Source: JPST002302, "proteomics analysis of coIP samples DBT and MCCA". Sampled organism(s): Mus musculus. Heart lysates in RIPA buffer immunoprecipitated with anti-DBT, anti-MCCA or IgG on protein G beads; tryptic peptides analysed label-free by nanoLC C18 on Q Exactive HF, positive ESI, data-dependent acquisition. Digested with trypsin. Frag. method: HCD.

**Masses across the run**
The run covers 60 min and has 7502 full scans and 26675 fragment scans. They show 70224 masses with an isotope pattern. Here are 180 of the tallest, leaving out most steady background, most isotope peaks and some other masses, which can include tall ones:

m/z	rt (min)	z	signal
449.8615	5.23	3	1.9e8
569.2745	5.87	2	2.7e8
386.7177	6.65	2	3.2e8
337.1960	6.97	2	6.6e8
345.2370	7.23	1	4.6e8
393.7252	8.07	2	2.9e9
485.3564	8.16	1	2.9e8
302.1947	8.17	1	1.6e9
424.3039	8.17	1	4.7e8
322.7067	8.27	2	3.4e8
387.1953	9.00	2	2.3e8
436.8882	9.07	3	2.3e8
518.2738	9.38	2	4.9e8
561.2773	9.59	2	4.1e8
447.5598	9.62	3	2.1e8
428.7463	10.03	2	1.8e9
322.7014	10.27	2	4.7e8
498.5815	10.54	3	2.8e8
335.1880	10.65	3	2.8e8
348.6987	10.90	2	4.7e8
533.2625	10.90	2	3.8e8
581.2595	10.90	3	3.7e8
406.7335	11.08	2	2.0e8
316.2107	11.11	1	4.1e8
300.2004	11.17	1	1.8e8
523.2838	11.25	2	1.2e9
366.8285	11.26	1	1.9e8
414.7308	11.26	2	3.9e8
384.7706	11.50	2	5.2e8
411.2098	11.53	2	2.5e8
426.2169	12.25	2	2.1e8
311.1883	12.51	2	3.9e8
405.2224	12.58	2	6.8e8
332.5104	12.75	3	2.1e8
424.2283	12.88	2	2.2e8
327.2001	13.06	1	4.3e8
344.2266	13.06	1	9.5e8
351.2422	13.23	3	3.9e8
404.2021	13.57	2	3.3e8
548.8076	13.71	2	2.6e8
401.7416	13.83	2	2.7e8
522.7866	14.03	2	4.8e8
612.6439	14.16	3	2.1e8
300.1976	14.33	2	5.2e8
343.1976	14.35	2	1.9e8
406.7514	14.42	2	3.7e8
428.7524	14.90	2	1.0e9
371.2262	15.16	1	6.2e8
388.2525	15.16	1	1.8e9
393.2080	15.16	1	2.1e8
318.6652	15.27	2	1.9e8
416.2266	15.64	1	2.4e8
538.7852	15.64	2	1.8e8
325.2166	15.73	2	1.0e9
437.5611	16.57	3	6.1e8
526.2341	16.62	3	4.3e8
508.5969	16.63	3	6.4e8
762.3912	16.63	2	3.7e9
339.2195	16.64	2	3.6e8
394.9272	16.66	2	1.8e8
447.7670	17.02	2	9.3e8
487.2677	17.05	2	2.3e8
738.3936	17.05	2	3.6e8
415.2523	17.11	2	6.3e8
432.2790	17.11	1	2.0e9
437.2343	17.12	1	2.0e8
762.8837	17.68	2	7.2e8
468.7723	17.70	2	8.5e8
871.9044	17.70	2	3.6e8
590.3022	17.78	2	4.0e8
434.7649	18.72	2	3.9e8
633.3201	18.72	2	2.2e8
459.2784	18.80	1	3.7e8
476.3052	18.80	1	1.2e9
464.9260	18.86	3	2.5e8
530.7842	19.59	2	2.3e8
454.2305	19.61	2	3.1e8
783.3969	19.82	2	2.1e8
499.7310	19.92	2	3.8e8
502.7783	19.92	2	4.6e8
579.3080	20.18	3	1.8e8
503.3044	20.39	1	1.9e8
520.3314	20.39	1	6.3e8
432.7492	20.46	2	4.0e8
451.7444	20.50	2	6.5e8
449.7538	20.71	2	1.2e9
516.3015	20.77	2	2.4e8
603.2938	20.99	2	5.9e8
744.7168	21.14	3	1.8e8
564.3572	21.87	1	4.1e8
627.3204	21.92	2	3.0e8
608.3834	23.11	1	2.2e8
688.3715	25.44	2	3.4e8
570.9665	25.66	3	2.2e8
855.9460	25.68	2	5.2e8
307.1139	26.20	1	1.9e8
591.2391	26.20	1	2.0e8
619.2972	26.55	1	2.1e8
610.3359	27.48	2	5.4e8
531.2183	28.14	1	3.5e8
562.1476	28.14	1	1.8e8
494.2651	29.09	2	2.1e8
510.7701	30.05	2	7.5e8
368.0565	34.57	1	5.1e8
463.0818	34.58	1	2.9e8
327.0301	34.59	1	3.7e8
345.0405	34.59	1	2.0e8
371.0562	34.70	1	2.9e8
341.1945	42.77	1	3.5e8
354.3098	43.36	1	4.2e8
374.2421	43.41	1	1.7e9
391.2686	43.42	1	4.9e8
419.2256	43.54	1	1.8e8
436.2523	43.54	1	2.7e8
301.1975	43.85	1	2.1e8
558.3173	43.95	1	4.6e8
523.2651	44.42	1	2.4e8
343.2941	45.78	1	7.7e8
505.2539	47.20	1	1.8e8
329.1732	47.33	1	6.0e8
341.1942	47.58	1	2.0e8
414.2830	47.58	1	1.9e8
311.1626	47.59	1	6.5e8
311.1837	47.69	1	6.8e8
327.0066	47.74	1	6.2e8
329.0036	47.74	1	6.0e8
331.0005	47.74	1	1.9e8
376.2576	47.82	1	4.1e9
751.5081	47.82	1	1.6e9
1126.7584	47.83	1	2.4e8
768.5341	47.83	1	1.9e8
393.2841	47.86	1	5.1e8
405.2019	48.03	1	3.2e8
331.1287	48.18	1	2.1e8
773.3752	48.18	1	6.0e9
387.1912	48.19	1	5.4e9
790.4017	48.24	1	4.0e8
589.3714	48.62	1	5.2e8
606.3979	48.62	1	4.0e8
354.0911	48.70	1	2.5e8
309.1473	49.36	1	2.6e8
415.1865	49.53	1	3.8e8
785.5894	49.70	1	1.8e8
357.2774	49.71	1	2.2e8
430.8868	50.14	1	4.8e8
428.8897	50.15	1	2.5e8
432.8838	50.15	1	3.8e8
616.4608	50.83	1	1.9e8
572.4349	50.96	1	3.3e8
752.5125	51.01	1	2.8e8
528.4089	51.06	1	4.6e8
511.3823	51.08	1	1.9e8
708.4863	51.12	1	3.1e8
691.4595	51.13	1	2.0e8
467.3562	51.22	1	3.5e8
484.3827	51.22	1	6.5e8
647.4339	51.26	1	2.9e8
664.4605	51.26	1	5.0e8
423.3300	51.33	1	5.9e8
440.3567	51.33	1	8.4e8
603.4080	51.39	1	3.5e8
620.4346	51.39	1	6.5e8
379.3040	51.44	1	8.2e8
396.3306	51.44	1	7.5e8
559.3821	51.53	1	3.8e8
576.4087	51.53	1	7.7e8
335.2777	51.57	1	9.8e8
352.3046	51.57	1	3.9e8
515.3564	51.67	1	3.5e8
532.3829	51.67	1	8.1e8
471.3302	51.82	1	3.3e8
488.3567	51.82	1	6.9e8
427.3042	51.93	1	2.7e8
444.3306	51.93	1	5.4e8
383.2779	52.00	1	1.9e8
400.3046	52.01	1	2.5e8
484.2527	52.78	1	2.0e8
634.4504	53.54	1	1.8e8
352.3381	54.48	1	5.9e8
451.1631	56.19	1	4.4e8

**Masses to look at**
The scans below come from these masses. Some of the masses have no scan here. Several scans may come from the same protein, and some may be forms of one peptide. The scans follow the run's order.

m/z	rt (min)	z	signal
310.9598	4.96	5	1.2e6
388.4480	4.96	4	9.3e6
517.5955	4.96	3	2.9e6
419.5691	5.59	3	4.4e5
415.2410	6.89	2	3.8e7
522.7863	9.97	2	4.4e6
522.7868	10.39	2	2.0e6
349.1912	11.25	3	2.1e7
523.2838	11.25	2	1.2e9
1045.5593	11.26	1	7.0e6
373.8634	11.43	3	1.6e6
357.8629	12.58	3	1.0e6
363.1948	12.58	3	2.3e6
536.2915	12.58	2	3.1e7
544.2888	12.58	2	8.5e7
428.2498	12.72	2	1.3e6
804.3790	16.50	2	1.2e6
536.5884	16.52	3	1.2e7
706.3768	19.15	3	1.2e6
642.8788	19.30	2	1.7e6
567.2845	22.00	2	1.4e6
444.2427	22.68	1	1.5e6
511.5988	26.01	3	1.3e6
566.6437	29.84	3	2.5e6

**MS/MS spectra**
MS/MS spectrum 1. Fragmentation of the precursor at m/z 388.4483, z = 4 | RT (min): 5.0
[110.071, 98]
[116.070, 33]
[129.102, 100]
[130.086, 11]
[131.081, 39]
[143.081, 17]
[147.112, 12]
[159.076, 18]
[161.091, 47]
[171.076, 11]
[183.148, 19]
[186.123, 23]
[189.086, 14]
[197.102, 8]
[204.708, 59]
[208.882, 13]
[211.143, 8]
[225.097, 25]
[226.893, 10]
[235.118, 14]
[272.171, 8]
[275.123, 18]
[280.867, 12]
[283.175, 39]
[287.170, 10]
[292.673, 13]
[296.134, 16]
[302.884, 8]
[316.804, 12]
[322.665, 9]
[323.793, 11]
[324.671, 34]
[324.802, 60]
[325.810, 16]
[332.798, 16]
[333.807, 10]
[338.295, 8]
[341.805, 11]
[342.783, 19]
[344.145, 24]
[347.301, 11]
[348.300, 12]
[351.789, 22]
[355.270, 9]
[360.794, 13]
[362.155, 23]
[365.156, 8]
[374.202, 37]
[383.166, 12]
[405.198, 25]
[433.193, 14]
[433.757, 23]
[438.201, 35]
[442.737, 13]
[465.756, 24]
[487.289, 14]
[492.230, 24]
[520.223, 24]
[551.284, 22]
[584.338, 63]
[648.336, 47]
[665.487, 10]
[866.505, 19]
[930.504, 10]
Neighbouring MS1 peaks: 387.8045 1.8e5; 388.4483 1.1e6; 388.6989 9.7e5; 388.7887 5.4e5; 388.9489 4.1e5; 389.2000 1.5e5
What each peak is: 129.10 y_1-H2O, 110.07 H immonium, 584.34 y_6-CH4SO, 648.34 y_6, 161.09 a_2, 283.18 PGK internal, 374.20 y_4-CH4SO, 438.20 y_4, 324.67 y_6 2+, 344.15 SHH-H2O internal, 465.76 y_9 2+, 433.76 y_9-CH4SO 2+, 362.16 SHH internal, 551.28 y_5, 866.51 y_9-CH4SO, 296.13 ASH internal, 189.09 b_2, 433.19 ASHH internal, 487.29 y_5-CH4SO, 292.67 y_6-CH4SO 2+, 383.17 SASH internal, 147.11 y_1, 171.08 b_2-H2O, 130.09 y_1-NH3, 930.50 y_9, 287.17 y_3-CH4SO
Best hit: TSASHHPGKPLSGM[Oxidation]K
Estimated confidence: 0.90
Other possibilities: nothing close

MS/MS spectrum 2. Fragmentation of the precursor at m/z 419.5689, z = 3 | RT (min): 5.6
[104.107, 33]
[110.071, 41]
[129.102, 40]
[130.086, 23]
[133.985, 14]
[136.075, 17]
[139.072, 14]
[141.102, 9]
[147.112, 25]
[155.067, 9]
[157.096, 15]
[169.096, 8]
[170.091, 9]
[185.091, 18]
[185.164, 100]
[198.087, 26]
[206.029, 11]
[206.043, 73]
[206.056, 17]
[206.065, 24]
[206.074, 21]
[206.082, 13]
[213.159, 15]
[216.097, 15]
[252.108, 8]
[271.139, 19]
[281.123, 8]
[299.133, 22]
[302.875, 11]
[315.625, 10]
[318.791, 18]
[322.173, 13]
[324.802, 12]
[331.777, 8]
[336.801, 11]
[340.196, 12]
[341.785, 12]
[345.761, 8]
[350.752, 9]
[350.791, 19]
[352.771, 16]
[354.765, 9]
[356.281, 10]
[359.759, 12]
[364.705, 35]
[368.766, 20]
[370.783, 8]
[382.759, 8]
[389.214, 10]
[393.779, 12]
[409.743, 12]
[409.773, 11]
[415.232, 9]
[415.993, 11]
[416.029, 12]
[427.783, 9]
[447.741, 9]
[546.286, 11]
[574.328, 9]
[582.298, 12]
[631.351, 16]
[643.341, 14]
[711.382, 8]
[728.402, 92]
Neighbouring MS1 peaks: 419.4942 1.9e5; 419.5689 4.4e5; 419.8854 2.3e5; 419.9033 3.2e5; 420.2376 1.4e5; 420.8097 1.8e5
What each peak is: 185.16 a_2, 728.40 y_7, 129.10 y_1-H2O, 364.71 y_7 2+, 198.09 GGT-H2O internal, 147.11 y_1, 130.09 y_1-NH3, 631.35 y_6, 216.10 GGT internal, 213.16 b_2, 340.20 PGK[Carbamidomethyl] internal, 582.30 PGK[Carbamidomethyl]GGQ internal, 389.21 y_4, 574.33 y_5, 415.23 y_8 2+, 711.38 y_7-NH3
Best hit: LVGGTTPGK[Carbamidomethyl]GGQK
Estimated confidence: 0.75
Other possibilities: nothing close

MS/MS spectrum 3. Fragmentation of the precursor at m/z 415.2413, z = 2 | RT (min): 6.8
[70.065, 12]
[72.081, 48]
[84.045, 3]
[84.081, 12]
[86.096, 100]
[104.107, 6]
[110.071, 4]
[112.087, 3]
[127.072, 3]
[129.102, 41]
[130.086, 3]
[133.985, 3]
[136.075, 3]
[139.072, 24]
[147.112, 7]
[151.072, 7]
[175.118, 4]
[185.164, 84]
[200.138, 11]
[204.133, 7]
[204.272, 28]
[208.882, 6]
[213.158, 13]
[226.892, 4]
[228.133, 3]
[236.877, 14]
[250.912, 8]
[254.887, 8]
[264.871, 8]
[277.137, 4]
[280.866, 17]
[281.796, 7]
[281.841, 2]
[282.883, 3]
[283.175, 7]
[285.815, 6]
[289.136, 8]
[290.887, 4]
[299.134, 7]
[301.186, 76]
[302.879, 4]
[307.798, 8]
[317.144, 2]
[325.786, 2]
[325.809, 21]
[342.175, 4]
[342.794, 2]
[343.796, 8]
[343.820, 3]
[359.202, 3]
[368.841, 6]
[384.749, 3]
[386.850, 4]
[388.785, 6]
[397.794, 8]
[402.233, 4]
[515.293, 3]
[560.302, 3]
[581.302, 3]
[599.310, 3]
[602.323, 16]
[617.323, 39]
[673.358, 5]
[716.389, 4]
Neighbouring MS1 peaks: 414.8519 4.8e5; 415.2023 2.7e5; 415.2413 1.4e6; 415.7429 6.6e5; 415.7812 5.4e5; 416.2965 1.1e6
What each peak is: 86.10 L/I immonium, 185.16 a_2, 301.19 y_3, 72.08 V immonium, 129.10 y_1-H2O, 617.32 y_7, 213.16 b_2, 84.08 K-NH3 immonium, 70.07 P immonium, 147.11 y_1, 204.13 y_2, 283.18 y_3-H2O, 402.23 y_4, 716.39 y_8, 560.30 y_6, 130.09 y_1-NH3, 599.31 y_7-H2O, 317.14 GGTT internal
Best hit: LVGGTTPGK
Estimated confidence: 0.99
Other possibilities: nothing close

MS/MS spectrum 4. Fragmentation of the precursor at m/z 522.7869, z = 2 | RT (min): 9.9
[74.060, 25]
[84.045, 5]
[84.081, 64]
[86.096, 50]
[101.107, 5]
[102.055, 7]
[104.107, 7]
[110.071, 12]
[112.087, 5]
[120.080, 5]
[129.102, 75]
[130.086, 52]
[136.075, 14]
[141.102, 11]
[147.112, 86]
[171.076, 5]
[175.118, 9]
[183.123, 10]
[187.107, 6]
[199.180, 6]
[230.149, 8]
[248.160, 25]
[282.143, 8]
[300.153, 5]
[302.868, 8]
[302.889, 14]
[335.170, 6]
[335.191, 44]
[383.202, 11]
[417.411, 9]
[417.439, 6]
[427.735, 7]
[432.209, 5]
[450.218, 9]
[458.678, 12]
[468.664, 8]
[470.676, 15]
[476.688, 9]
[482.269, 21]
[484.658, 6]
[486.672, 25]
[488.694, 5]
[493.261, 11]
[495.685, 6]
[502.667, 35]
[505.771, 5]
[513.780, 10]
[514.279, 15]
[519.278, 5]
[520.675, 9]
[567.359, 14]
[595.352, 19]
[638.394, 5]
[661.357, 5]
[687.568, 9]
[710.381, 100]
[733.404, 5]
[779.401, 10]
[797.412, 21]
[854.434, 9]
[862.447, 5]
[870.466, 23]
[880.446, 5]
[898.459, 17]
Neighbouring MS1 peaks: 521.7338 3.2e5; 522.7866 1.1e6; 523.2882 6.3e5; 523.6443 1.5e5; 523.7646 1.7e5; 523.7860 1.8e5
What each peak is: 710.38 b_6, 147.11 y_1, 129.10 y_1-H2O, 84.08 K-NH3 immonium, 130.09 y_1-NH3, 86.10 L/I immonium, 335.19 y_3, 74.06 T immonium, 248.16 y_2, 870.47 a_8, 797.41 b_7, 482.27 b_4, 595.35 b_5, 898.46 b_8, 567.36 a_5, 383.20 b_3, 183.12 b_1, 779.40 b_7-H2O, 513.78 precursor-H2O 2+, 450.22 y_4, 282.14 AEV-H2O internal, 230.15 y_2-H2O, 102.06 E immonium, 112.09 R-NH3 immonium, 101.11 K immonium, 300.15 AEV internal, 84.05 E-H2O immonium, 880.45 b_8-H2O, 432.21 y_4-H2O, 862.45 y_8
Best hit: [Delta:H(2)C(2)]-RAEVLDSTK
Estimated confidence: 0.80
Other possibilities: nothing close

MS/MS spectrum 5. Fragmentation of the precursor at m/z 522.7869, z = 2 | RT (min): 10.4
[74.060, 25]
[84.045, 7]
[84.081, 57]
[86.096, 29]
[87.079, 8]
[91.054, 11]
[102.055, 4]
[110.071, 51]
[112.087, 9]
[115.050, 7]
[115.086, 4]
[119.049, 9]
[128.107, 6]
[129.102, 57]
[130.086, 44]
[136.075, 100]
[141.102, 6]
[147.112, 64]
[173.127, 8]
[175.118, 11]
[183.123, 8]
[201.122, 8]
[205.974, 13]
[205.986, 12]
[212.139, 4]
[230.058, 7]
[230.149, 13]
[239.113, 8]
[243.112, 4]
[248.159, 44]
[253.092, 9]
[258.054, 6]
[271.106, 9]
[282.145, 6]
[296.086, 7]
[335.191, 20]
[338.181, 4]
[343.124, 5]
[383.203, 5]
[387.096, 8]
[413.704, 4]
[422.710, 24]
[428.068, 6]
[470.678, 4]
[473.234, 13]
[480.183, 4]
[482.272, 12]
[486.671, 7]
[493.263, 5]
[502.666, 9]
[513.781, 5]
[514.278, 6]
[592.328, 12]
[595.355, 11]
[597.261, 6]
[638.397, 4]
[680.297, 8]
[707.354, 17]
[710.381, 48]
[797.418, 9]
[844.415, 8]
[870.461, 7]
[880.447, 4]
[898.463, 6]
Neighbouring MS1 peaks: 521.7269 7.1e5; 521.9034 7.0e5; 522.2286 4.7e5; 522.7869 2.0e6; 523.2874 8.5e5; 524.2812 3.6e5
What each peak is: 147.11 y_1, 84.08 K-NH3 immonium, 129.10 y_1-H2O, 710.38 b_6, 130.09 y_1-NH3, 248.16 y_2, 86.10 L/I immonium, 74.06 T immonium, 335.19 y_3, 230.15 y_2-H2O, 482.27 b_4, 595.36 b_5, 797.42 b_7, 112.09 R-NH3 immonium, 183.12 b_1, 870.46 a_8, 84.05 E-H2O immonium, 898.46 b_8, 514.28 precursor-NH3 2+, 513.78 precursor-H2O 2+, 383.20 b_3, 880.45 b_8-H2O, 102.06 E immonium
Best hit: [Delta:H(2)C(2)]-RAEVLDSTK
Estimated confidence: 0.70
Other possibilities: nothing close

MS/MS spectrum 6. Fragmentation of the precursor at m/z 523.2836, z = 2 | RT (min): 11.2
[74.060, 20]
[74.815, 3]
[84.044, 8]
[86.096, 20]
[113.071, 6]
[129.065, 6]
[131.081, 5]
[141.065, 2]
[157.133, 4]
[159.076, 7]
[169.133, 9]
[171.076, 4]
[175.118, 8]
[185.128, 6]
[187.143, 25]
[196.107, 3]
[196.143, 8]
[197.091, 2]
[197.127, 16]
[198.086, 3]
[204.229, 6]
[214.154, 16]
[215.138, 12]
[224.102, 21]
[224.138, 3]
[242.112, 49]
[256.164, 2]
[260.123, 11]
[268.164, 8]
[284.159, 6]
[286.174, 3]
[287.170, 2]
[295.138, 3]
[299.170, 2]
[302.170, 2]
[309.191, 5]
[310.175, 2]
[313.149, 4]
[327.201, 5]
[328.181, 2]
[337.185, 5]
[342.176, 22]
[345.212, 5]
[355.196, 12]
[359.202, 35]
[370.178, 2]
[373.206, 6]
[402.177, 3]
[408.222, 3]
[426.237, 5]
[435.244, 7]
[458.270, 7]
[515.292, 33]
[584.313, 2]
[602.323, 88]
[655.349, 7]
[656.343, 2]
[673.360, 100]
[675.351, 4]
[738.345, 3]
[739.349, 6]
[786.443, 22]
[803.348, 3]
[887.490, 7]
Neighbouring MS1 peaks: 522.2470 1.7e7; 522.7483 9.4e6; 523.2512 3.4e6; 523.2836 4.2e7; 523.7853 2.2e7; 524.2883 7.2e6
What each peak is: 673.36 y_7, 602.32 y_6, 242.11 b_3-H2O, 359.20 y_3, 515.29 y_5, 187.14 TL-CO internal, 786.44 y_8, 342.18 y_3-NH3, 74.06 T immonium, 86.10 L/I immonium, 197.13 VP internal, 215.14 TL internal, 355.20 b_4-H2O, 260.12 b_3, 169.13 VP-CO internal, 268.16 TLA-H2O internal, 175.12 y_1, 655.35 y_7-H2O, 458.27 y_4, 435.24 y_9-H2O 2+, 159.08 b_2, 887.49 y_9, 373.21 b_4, 284.16 VPS internal, 185.13 LA internal, 345.21 a_4, 131.08 a_2, 337.19 y_7 2+, 426.24 b_5-H2O, 157.13 LA-CO internal, 286.17 TLA internal, 302.17 STL internal, 584.31 y_6-H2O, 328.18 y_7-H2O 2+, 141.07 b_2-H2O
Best hit: ASTLASGVPSR
Estimated confidence: 0.99
Other possibilities: nothing close

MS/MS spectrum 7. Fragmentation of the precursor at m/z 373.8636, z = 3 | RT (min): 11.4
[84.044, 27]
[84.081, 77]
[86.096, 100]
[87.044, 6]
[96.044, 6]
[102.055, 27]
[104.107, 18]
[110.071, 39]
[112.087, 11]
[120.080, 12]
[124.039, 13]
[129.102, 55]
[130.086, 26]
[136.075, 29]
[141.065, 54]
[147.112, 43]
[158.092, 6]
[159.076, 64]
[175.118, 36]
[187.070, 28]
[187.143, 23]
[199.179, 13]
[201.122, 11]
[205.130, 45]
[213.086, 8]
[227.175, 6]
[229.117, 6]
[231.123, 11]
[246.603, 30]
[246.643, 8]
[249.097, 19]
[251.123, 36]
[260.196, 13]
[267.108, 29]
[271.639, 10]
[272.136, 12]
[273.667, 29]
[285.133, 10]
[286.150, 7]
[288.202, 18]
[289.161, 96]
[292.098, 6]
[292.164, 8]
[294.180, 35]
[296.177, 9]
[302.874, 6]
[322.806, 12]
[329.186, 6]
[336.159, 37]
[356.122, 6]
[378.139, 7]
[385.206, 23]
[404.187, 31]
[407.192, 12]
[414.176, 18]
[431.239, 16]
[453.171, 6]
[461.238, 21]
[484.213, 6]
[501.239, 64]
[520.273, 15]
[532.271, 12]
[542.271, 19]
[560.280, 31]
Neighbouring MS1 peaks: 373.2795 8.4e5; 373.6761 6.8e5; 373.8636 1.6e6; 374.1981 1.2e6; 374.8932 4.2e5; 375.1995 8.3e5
What each peak is: 86.10 L/I immonium, 289.16 y_2, 84.08 K-NH3 immonium, 501.24 y_4, 251.12 y_4 2+, 175.12 y_1, 404.19 y_3, 136.08 Y immonium, 520.27 b_4, 272.14 y_2-NH3, 407.19 b_3, 112.09 R-NH3 immonium, 292.16 b_2, 484.21 y_4-NH3, 158.09 y_1-NH3
Best hit: YKDLVPDNR
Estimated confidence: 0.98
Other possibilities: nothing close

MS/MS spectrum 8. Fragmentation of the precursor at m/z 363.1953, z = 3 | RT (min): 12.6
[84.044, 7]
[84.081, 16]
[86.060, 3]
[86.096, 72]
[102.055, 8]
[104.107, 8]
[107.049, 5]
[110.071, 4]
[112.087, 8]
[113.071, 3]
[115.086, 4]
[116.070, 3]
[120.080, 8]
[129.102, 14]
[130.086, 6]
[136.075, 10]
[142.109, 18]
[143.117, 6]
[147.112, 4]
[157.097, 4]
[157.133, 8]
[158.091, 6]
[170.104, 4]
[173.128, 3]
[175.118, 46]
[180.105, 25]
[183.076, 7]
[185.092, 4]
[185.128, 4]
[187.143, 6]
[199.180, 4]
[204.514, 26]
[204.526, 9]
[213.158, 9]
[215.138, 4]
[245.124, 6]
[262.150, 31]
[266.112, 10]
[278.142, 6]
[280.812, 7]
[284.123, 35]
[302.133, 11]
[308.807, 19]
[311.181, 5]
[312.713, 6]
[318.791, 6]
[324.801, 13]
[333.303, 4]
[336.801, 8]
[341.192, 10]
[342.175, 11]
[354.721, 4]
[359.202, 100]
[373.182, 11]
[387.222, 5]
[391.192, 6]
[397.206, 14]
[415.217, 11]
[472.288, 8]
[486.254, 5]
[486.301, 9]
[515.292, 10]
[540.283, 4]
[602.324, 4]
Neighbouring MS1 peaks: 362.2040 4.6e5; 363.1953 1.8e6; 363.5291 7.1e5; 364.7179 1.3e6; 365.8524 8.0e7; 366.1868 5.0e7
Compared with scan 6, this peptide measures about 42.01 Da heavier. Shared peaks include scan 6's y_1, y_3, y_5 and y_6. Shifted by that mass: that scan's b_3 to 302.13, b_4 to 415.22.
What each peak is: 359.20 y_3, 86.10 L/I immonium, 175.12 y_1, 284.12 b_3-H2O, 262.15 y_2, 180.11 y_3 2+, 129.10 GV-CO internal, 397.21 b_4-H2O, 302.13 b_3, 415.22 b_4, 342.18 y_3-NH3, 341.19 y_3-H2O, 515.29 y_5, 157.13 LA-CO internal, 112.09 R-NH3 immonium, 183.08 b_2-H2O, 158.09 y_1-NH3, 187.14 TL-CO internal, 245.12 y_2-NH3, 486.25 b_5, 387.22 a_4, 602.32 y_6, 185.13 LA internal, 157.10 GV internal, 215.14 TL internal, 185.09 PS internal, 86.06 a_1
Best hit: [Acetyl]-ASTLASGVPSR
Estimated confidence: 0.90
Other possibilities: nothing close

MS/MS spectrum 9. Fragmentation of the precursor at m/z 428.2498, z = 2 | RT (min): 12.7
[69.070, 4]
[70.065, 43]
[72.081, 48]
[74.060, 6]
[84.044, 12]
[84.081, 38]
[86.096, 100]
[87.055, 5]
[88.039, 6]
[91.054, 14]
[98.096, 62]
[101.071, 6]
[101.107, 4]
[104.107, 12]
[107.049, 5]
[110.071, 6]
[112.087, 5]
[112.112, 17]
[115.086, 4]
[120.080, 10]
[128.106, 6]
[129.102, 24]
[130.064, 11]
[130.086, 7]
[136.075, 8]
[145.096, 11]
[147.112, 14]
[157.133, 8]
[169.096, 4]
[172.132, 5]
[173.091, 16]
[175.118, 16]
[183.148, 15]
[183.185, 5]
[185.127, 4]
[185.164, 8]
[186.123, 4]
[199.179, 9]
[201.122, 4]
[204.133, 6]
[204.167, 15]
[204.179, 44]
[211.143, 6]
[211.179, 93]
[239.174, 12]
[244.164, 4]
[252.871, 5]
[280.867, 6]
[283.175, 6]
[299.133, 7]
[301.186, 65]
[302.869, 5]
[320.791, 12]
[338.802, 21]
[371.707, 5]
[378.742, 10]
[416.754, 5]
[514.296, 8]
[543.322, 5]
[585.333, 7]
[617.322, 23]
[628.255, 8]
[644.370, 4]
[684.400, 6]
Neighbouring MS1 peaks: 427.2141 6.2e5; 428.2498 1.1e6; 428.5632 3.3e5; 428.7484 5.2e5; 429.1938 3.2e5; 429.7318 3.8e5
Compared with scan 3, the neutral mass is about 26.02 Da heavier. Shared peaks include scan 3's y_1, y_2, y_3 and y_7. Moved by the same mass: that scan's b_2 to 239.17.
What each peak is: 86.10 L/I immonium, 211.18 a_2, 301.19 y_3, 72.08 V immonium, 70.07 P immonium, 84.08 K-NH3 immonium, 129.10 y_1-H2O, 617.32 y_7, 112.11 a_1, 147.11 y_1, 239.17 b_2, 130.09 y_1-NH3, 74.06 T immonium, 204.13 y_2, 283.18 y_3-H2O, 186.12 y_2-H2O, 101.11 K immonium
Best hit: [Delta:H(2)C(2)]-LVGGTTPGK
Estimated confidence: 0.85
Other possibilities: nothing close

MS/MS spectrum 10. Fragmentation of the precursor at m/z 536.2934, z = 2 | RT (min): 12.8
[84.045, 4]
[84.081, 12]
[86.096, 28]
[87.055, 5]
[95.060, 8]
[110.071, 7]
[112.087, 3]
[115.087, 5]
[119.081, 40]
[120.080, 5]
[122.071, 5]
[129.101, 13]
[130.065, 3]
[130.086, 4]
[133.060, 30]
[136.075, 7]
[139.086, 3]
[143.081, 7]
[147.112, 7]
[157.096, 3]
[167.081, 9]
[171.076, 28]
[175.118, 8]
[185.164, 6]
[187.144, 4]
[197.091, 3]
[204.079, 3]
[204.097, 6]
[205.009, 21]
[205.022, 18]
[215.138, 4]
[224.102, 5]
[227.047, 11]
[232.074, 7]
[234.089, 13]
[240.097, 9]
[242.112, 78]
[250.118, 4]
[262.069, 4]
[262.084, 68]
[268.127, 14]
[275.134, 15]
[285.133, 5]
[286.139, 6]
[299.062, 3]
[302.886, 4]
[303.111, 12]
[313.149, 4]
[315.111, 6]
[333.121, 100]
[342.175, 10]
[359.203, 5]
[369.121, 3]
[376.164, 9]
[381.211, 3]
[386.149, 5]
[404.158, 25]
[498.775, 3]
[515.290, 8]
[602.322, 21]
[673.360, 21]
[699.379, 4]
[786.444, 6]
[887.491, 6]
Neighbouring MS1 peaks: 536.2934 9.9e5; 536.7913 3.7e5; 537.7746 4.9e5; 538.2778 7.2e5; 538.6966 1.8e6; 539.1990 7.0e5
Against scan 6, this peptide measures about 26.02 Da heavier. The peaks in common include that scan's y_1, y_3, y_5, y_6, y_7, y_8 and y_9. Moved by the same mass: scan 6's b_3 to 286.14.
What each peak is: 86.10 L/I immonium, 673.36 y_7, 602.32 y_6, 268.13 b_3-H2O, 342.18 y_3-NH3, 167.08 b_2-H2O, 175.12 y_1, 515.29 y_5, 286.14 b_3, 887.49 y_9, 786.44 y_8, 359.20 y_3, 381.21 b_4-H2O, 157.10 a_2, 112.09 R-NH3 immonium
Best hit: [Delta:H(2)C(2)]-ASTLASGVPSR
Estimated confidence: 0.85
Other possibilities: nothing close

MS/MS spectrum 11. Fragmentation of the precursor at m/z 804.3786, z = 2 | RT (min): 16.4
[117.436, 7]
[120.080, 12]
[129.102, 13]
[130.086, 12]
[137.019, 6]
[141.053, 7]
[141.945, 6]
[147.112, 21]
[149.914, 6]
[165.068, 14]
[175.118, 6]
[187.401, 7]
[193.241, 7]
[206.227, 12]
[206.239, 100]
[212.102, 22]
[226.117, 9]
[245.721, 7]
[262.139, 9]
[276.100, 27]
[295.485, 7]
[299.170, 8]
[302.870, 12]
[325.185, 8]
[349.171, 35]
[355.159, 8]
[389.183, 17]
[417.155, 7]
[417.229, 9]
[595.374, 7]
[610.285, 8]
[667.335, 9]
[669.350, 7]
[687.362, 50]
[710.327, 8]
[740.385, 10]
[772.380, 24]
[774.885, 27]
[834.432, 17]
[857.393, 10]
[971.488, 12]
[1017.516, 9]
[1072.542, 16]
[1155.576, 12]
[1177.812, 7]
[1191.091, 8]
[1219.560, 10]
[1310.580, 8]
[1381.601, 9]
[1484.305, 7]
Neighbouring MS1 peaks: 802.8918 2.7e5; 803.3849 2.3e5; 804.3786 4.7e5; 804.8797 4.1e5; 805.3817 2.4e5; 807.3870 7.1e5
What each peak is: 687.36 y_7, 349.17 y_3, 276.10 b_2, 772.38 precursor-CH4SO 2+, 212.10 b_2-CH4SO, 147.11 y_1, 834.43 y_8, 389.18 b_3, 1072.54 y_10, 129.10 y_1-H2O, 120.08 F immonium, 130.09 y_1-NH3, 971.49 y_9, 1155.58 y_11-CH4SO, 1219.56 y_11, 857.39 b_7-CH4SO, 226.12 PGA internal, 262.14 y_2, 325.19 b_3-CH4SO, 610.29 y_11 2+, 710.33 b_6-CH4SO, 669.35 y_7-H2O
Best hit: M[Oxidation]QIM[Oxidation]THFPGAISDK
Estimated confidence: 0.99
Other possibilities: nothing close

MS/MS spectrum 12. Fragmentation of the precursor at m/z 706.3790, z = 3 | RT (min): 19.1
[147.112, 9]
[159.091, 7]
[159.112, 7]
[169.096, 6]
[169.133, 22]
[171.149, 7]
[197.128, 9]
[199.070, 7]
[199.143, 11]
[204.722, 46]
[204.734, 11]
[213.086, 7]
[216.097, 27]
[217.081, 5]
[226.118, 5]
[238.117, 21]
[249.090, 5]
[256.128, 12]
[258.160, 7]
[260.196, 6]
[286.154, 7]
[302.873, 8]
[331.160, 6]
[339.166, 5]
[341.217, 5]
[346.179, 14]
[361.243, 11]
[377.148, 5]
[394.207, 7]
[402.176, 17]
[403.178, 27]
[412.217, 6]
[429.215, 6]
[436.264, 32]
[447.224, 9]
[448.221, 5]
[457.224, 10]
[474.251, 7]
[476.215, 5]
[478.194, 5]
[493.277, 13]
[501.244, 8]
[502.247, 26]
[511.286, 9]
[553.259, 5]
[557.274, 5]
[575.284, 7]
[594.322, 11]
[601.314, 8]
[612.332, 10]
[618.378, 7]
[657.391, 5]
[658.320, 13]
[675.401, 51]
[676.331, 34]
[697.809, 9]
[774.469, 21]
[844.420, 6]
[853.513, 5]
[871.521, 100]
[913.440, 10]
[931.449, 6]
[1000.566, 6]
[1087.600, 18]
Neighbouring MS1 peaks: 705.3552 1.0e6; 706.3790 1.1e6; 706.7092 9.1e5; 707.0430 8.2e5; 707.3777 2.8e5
What each peak is: 871.52 y_9, 675.40 y_7, 676.33 b_6, 436.26 y_9 2+, 216.10 GGT internal, 403.18 SVSE internal, 169.13 PV-CO internal, 238.12 PAS-H2O internal, 774.47 y_8, 1087.60 y_11, 346.18 b_3, 658.32 b_6-H2O, 256.13 PAS internal, 199.14 b_2, 361.24 y_3, 913.44 b_9-H2O, 612.33 b_6-CH4SO, 447.22 b_4, 511.29 b_5-CH4SO, 147.11 y_1, 197.13 PV internal, 171.15 a_2, 618.38 y_6, 199.07 SE-H2O internal, 575.28 b_5, 169.10 PA internal, 931.45 b_9, 1000.57 y_10, 331.16 TQT internal, 844.42 b_8, 429.22 b_4-H2O, 412.22 PVGGT internal, 260.20 y_2, 377.15 M[Oxidation]TQ internal, 853.51 y_9-H2O, 476.22 VM[Oxidation]TQ internal, 217.08 SE internal, 557.27 b_5-H2O, 478.19 M[Oxidation]TQT internal, 657.39 y_7-H2O, 249.09 M[Oxidation]T internal
Best hit: VVM[Oxidation]TQTPASVSEPVGGTVTIK
Estimated confidence: 0.90
Other possibilities: nothing close

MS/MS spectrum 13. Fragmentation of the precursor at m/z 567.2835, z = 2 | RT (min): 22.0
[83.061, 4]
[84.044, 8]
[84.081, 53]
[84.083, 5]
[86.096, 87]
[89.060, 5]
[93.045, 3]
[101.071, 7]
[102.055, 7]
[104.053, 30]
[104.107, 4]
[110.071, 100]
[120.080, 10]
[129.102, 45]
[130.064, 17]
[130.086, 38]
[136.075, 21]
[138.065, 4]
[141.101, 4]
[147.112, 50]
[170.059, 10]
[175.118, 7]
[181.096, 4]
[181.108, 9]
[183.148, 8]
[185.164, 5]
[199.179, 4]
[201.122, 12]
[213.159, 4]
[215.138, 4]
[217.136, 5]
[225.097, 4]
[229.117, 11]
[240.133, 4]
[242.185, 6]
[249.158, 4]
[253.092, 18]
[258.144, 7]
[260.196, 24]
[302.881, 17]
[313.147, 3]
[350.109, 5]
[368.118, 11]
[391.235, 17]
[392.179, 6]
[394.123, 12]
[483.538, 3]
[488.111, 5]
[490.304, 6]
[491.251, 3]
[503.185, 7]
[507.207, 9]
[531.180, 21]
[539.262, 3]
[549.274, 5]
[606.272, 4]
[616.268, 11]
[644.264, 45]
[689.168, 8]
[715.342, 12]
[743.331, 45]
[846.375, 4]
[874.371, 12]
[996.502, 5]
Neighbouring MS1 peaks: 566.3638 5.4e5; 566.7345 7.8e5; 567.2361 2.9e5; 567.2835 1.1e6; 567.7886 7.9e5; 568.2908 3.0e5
What each peak is: 110.07 H immonium, 86.10 L/I immonium, 84.08 K-NH3 immonium, 147.11 y_1, 743.33 b_6, 129.10 y_1-H2O, 644.26 b_5, 130.09 y_1-NH3, 104.05 M immonium, 260.20 y_2, 136.08 Y immonium, 531.18 b_4, 253.09 b_2, 391.24 y_3, 874.37 b_7, 394.12 DDY internal, 715.34 a_6, 616.27 a_5, 368.12 b_3, 507.21 DDYL internal, 503.19 a_4, 242.19 y_2-H2O, 392.18 DYL internal, 490.30 y_4, 185.16 LV-CO internal, 996.50 y_8, 350.11 b_3-H2O, 213.16 LV internal, 846.38 a_7, 225.10 a_2, 491.25 DYLV internal
Best hit: HDDYLVMLK
Estimated confidence: 0.99
Other possibilities: nothing close

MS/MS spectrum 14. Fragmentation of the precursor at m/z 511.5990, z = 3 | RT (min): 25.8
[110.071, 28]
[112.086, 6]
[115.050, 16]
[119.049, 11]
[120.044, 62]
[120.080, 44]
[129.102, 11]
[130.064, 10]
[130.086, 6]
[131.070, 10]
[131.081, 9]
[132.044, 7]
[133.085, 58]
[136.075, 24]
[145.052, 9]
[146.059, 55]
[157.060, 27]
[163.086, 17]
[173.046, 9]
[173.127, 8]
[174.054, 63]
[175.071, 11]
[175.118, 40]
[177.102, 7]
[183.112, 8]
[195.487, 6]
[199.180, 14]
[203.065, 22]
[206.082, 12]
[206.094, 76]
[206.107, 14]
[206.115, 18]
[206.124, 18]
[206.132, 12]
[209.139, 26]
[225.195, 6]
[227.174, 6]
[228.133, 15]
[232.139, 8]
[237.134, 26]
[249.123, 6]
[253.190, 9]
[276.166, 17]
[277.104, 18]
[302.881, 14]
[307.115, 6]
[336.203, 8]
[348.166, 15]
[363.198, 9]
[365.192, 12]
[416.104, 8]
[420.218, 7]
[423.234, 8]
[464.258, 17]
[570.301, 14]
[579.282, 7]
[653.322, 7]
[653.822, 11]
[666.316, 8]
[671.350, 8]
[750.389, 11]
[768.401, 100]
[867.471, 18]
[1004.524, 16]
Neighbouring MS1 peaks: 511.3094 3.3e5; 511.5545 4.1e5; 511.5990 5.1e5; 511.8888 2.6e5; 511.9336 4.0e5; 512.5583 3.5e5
What each peak is: 768.40 y_6, 120.08 F immonium, 175.12 y_1, 110.07 H immonium, 203.07 b_2, 867.47 y_7, 464.26 VQVH internal, 1004.52 y_8, 570.30 y_4, 365.19 QVH internal, 175.07 a_2, 750.39 y_6-H2O, 666.32 b_6, 336.20 VHV internal, 423.23 y_3, 671.35 y_5, 112.09 R-NH3 immonium
Best hit: SDVQVHVPTFTFR
Estimated confidence: 0.99
Other possibilities: nothing close

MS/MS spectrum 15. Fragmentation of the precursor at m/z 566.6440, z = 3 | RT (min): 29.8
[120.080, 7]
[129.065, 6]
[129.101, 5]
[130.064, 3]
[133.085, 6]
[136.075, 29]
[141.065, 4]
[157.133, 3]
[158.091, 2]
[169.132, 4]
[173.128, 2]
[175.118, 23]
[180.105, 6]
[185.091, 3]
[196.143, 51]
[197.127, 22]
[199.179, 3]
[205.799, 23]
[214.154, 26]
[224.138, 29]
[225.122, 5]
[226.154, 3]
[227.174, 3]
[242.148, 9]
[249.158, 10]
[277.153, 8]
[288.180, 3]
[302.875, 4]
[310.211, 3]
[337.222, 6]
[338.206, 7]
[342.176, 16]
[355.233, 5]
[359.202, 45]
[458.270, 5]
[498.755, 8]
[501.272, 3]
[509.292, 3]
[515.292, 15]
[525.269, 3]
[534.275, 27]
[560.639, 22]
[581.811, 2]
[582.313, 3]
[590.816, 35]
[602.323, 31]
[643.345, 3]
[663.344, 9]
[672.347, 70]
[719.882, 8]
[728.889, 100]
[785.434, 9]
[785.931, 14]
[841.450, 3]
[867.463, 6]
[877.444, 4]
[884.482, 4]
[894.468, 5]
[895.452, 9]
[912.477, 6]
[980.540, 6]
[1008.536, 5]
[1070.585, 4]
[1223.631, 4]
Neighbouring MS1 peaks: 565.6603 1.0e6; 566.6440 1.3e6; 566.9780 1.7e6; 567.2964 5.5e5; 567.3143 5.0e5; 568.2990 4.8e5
What each peak is: 728.89 y_12 2+, 672.35 y_11 2+, 224.14 b_2-H2O, 214.15 a_2, 175.12 y_1, 560.64 precursor-H2O 3+, 515.29 y_8 2+, 785.93 y_13 2+ isotope, 242.15 b_2, 663.34 y_11-H2O 2+, 785.43 y_13 2+, 719.88 y_12-H2O 2+, 338.21 b_3-NH3, 337.22 b_3-H2O, 225.12 b_2-NH3, 355.23 b_3, 199.18 LL-CO internal, 643.35 y_5-NH3, 227.17 LL internal, 158.09 y_1-NH3
Best hit: QLLDAQLQQN[Deamidated]KELR
Estimated confidence: 0.45
Other possibilities: QLLDAQLQ[Deamidated]QNKELR (confidence 0.15); QLLDAQLQQ[Deamidated]NKELR (confidence 0.10)
These differ only in where the modification sits.

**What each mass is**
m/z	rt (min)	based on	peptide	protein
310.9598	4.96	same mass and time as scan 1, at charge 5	TSASHHPGKPLSGM[Oxidation]K	Coq3
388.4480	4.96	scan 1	TSASHHPGKPLSGM[Oxidation]K	Coq3
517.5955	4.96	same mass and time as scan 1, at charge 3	TSASHHPGKPLSGM[Oxidation]K	Coq3
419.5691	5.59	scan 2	LVGGTTPGK[Carbamidomethyl]GGQK (uncertain)	Suclg1, if the peptide is right
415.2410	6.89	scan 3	LVGGTTPGK	Suclg1
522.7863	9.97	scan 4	[Delta:H(2)C(2)]-RAEVLDSTK (uncertain)	Uqcrfs1, if the peptide is right
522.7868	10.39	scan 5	[Delta:H(2)C(2)]-RAEVLDSTK (uncertain)	Uqcrfs1, if the peptide is right
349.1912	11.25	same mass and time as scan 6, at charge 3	ASTLASGVPSR	-
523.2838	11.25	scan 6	ASTLASGVPSR	-
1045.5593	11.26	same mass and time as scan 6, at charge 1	ASTLASGVPSR	-
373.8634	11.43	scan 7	YKDLVPDNR	RTRAF
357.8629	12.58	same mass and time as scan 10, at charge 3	[Delta:H(2)C(2)]-ASTLASGVPSR	-
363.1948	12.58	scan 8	[Acetyl]-ASTLASGVPSR	-
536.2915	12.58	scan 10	[Delta:H(2)C(2)]-ASTLASGVPSR	-
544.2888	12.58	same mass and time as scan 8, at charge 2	[Acetyl]-ASTLASGVPSR	-
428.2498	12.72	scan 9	[Delta:H(2)C(2)]-LVGGTTPGK	Suclg1
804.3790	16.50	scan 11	M[Oxidation]QIM[Oxidation]THFPGAISDK	Bdh1
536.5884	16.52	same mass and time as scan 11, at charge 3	M[Oxidation]QIM[Oxidation]THFPGAISDK	Bdh1
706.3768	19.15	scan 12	VVM[Oxidation]TQTPASVSEPVGGTVTIK	-
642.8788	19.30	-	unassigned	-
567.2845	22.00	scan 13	HDDYLVMLK	RTRAF
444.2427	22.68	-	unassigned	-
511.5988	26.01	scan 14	SDVQVHVPTFTFR	Prkra
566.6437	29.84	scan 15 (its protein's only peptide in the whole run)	QLLDAQLQQN[Deamidated]KELR (only a guess)	Golgb1, if the peptide is right (rests on one peptide)

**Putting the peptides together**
- Scans 7 and 13: 2 peptides of RNA transcription, translation and transport factor protein (RTRAF, Q9CQE8). These scans cover residues 99-107 and 146-154 of its 244 residues.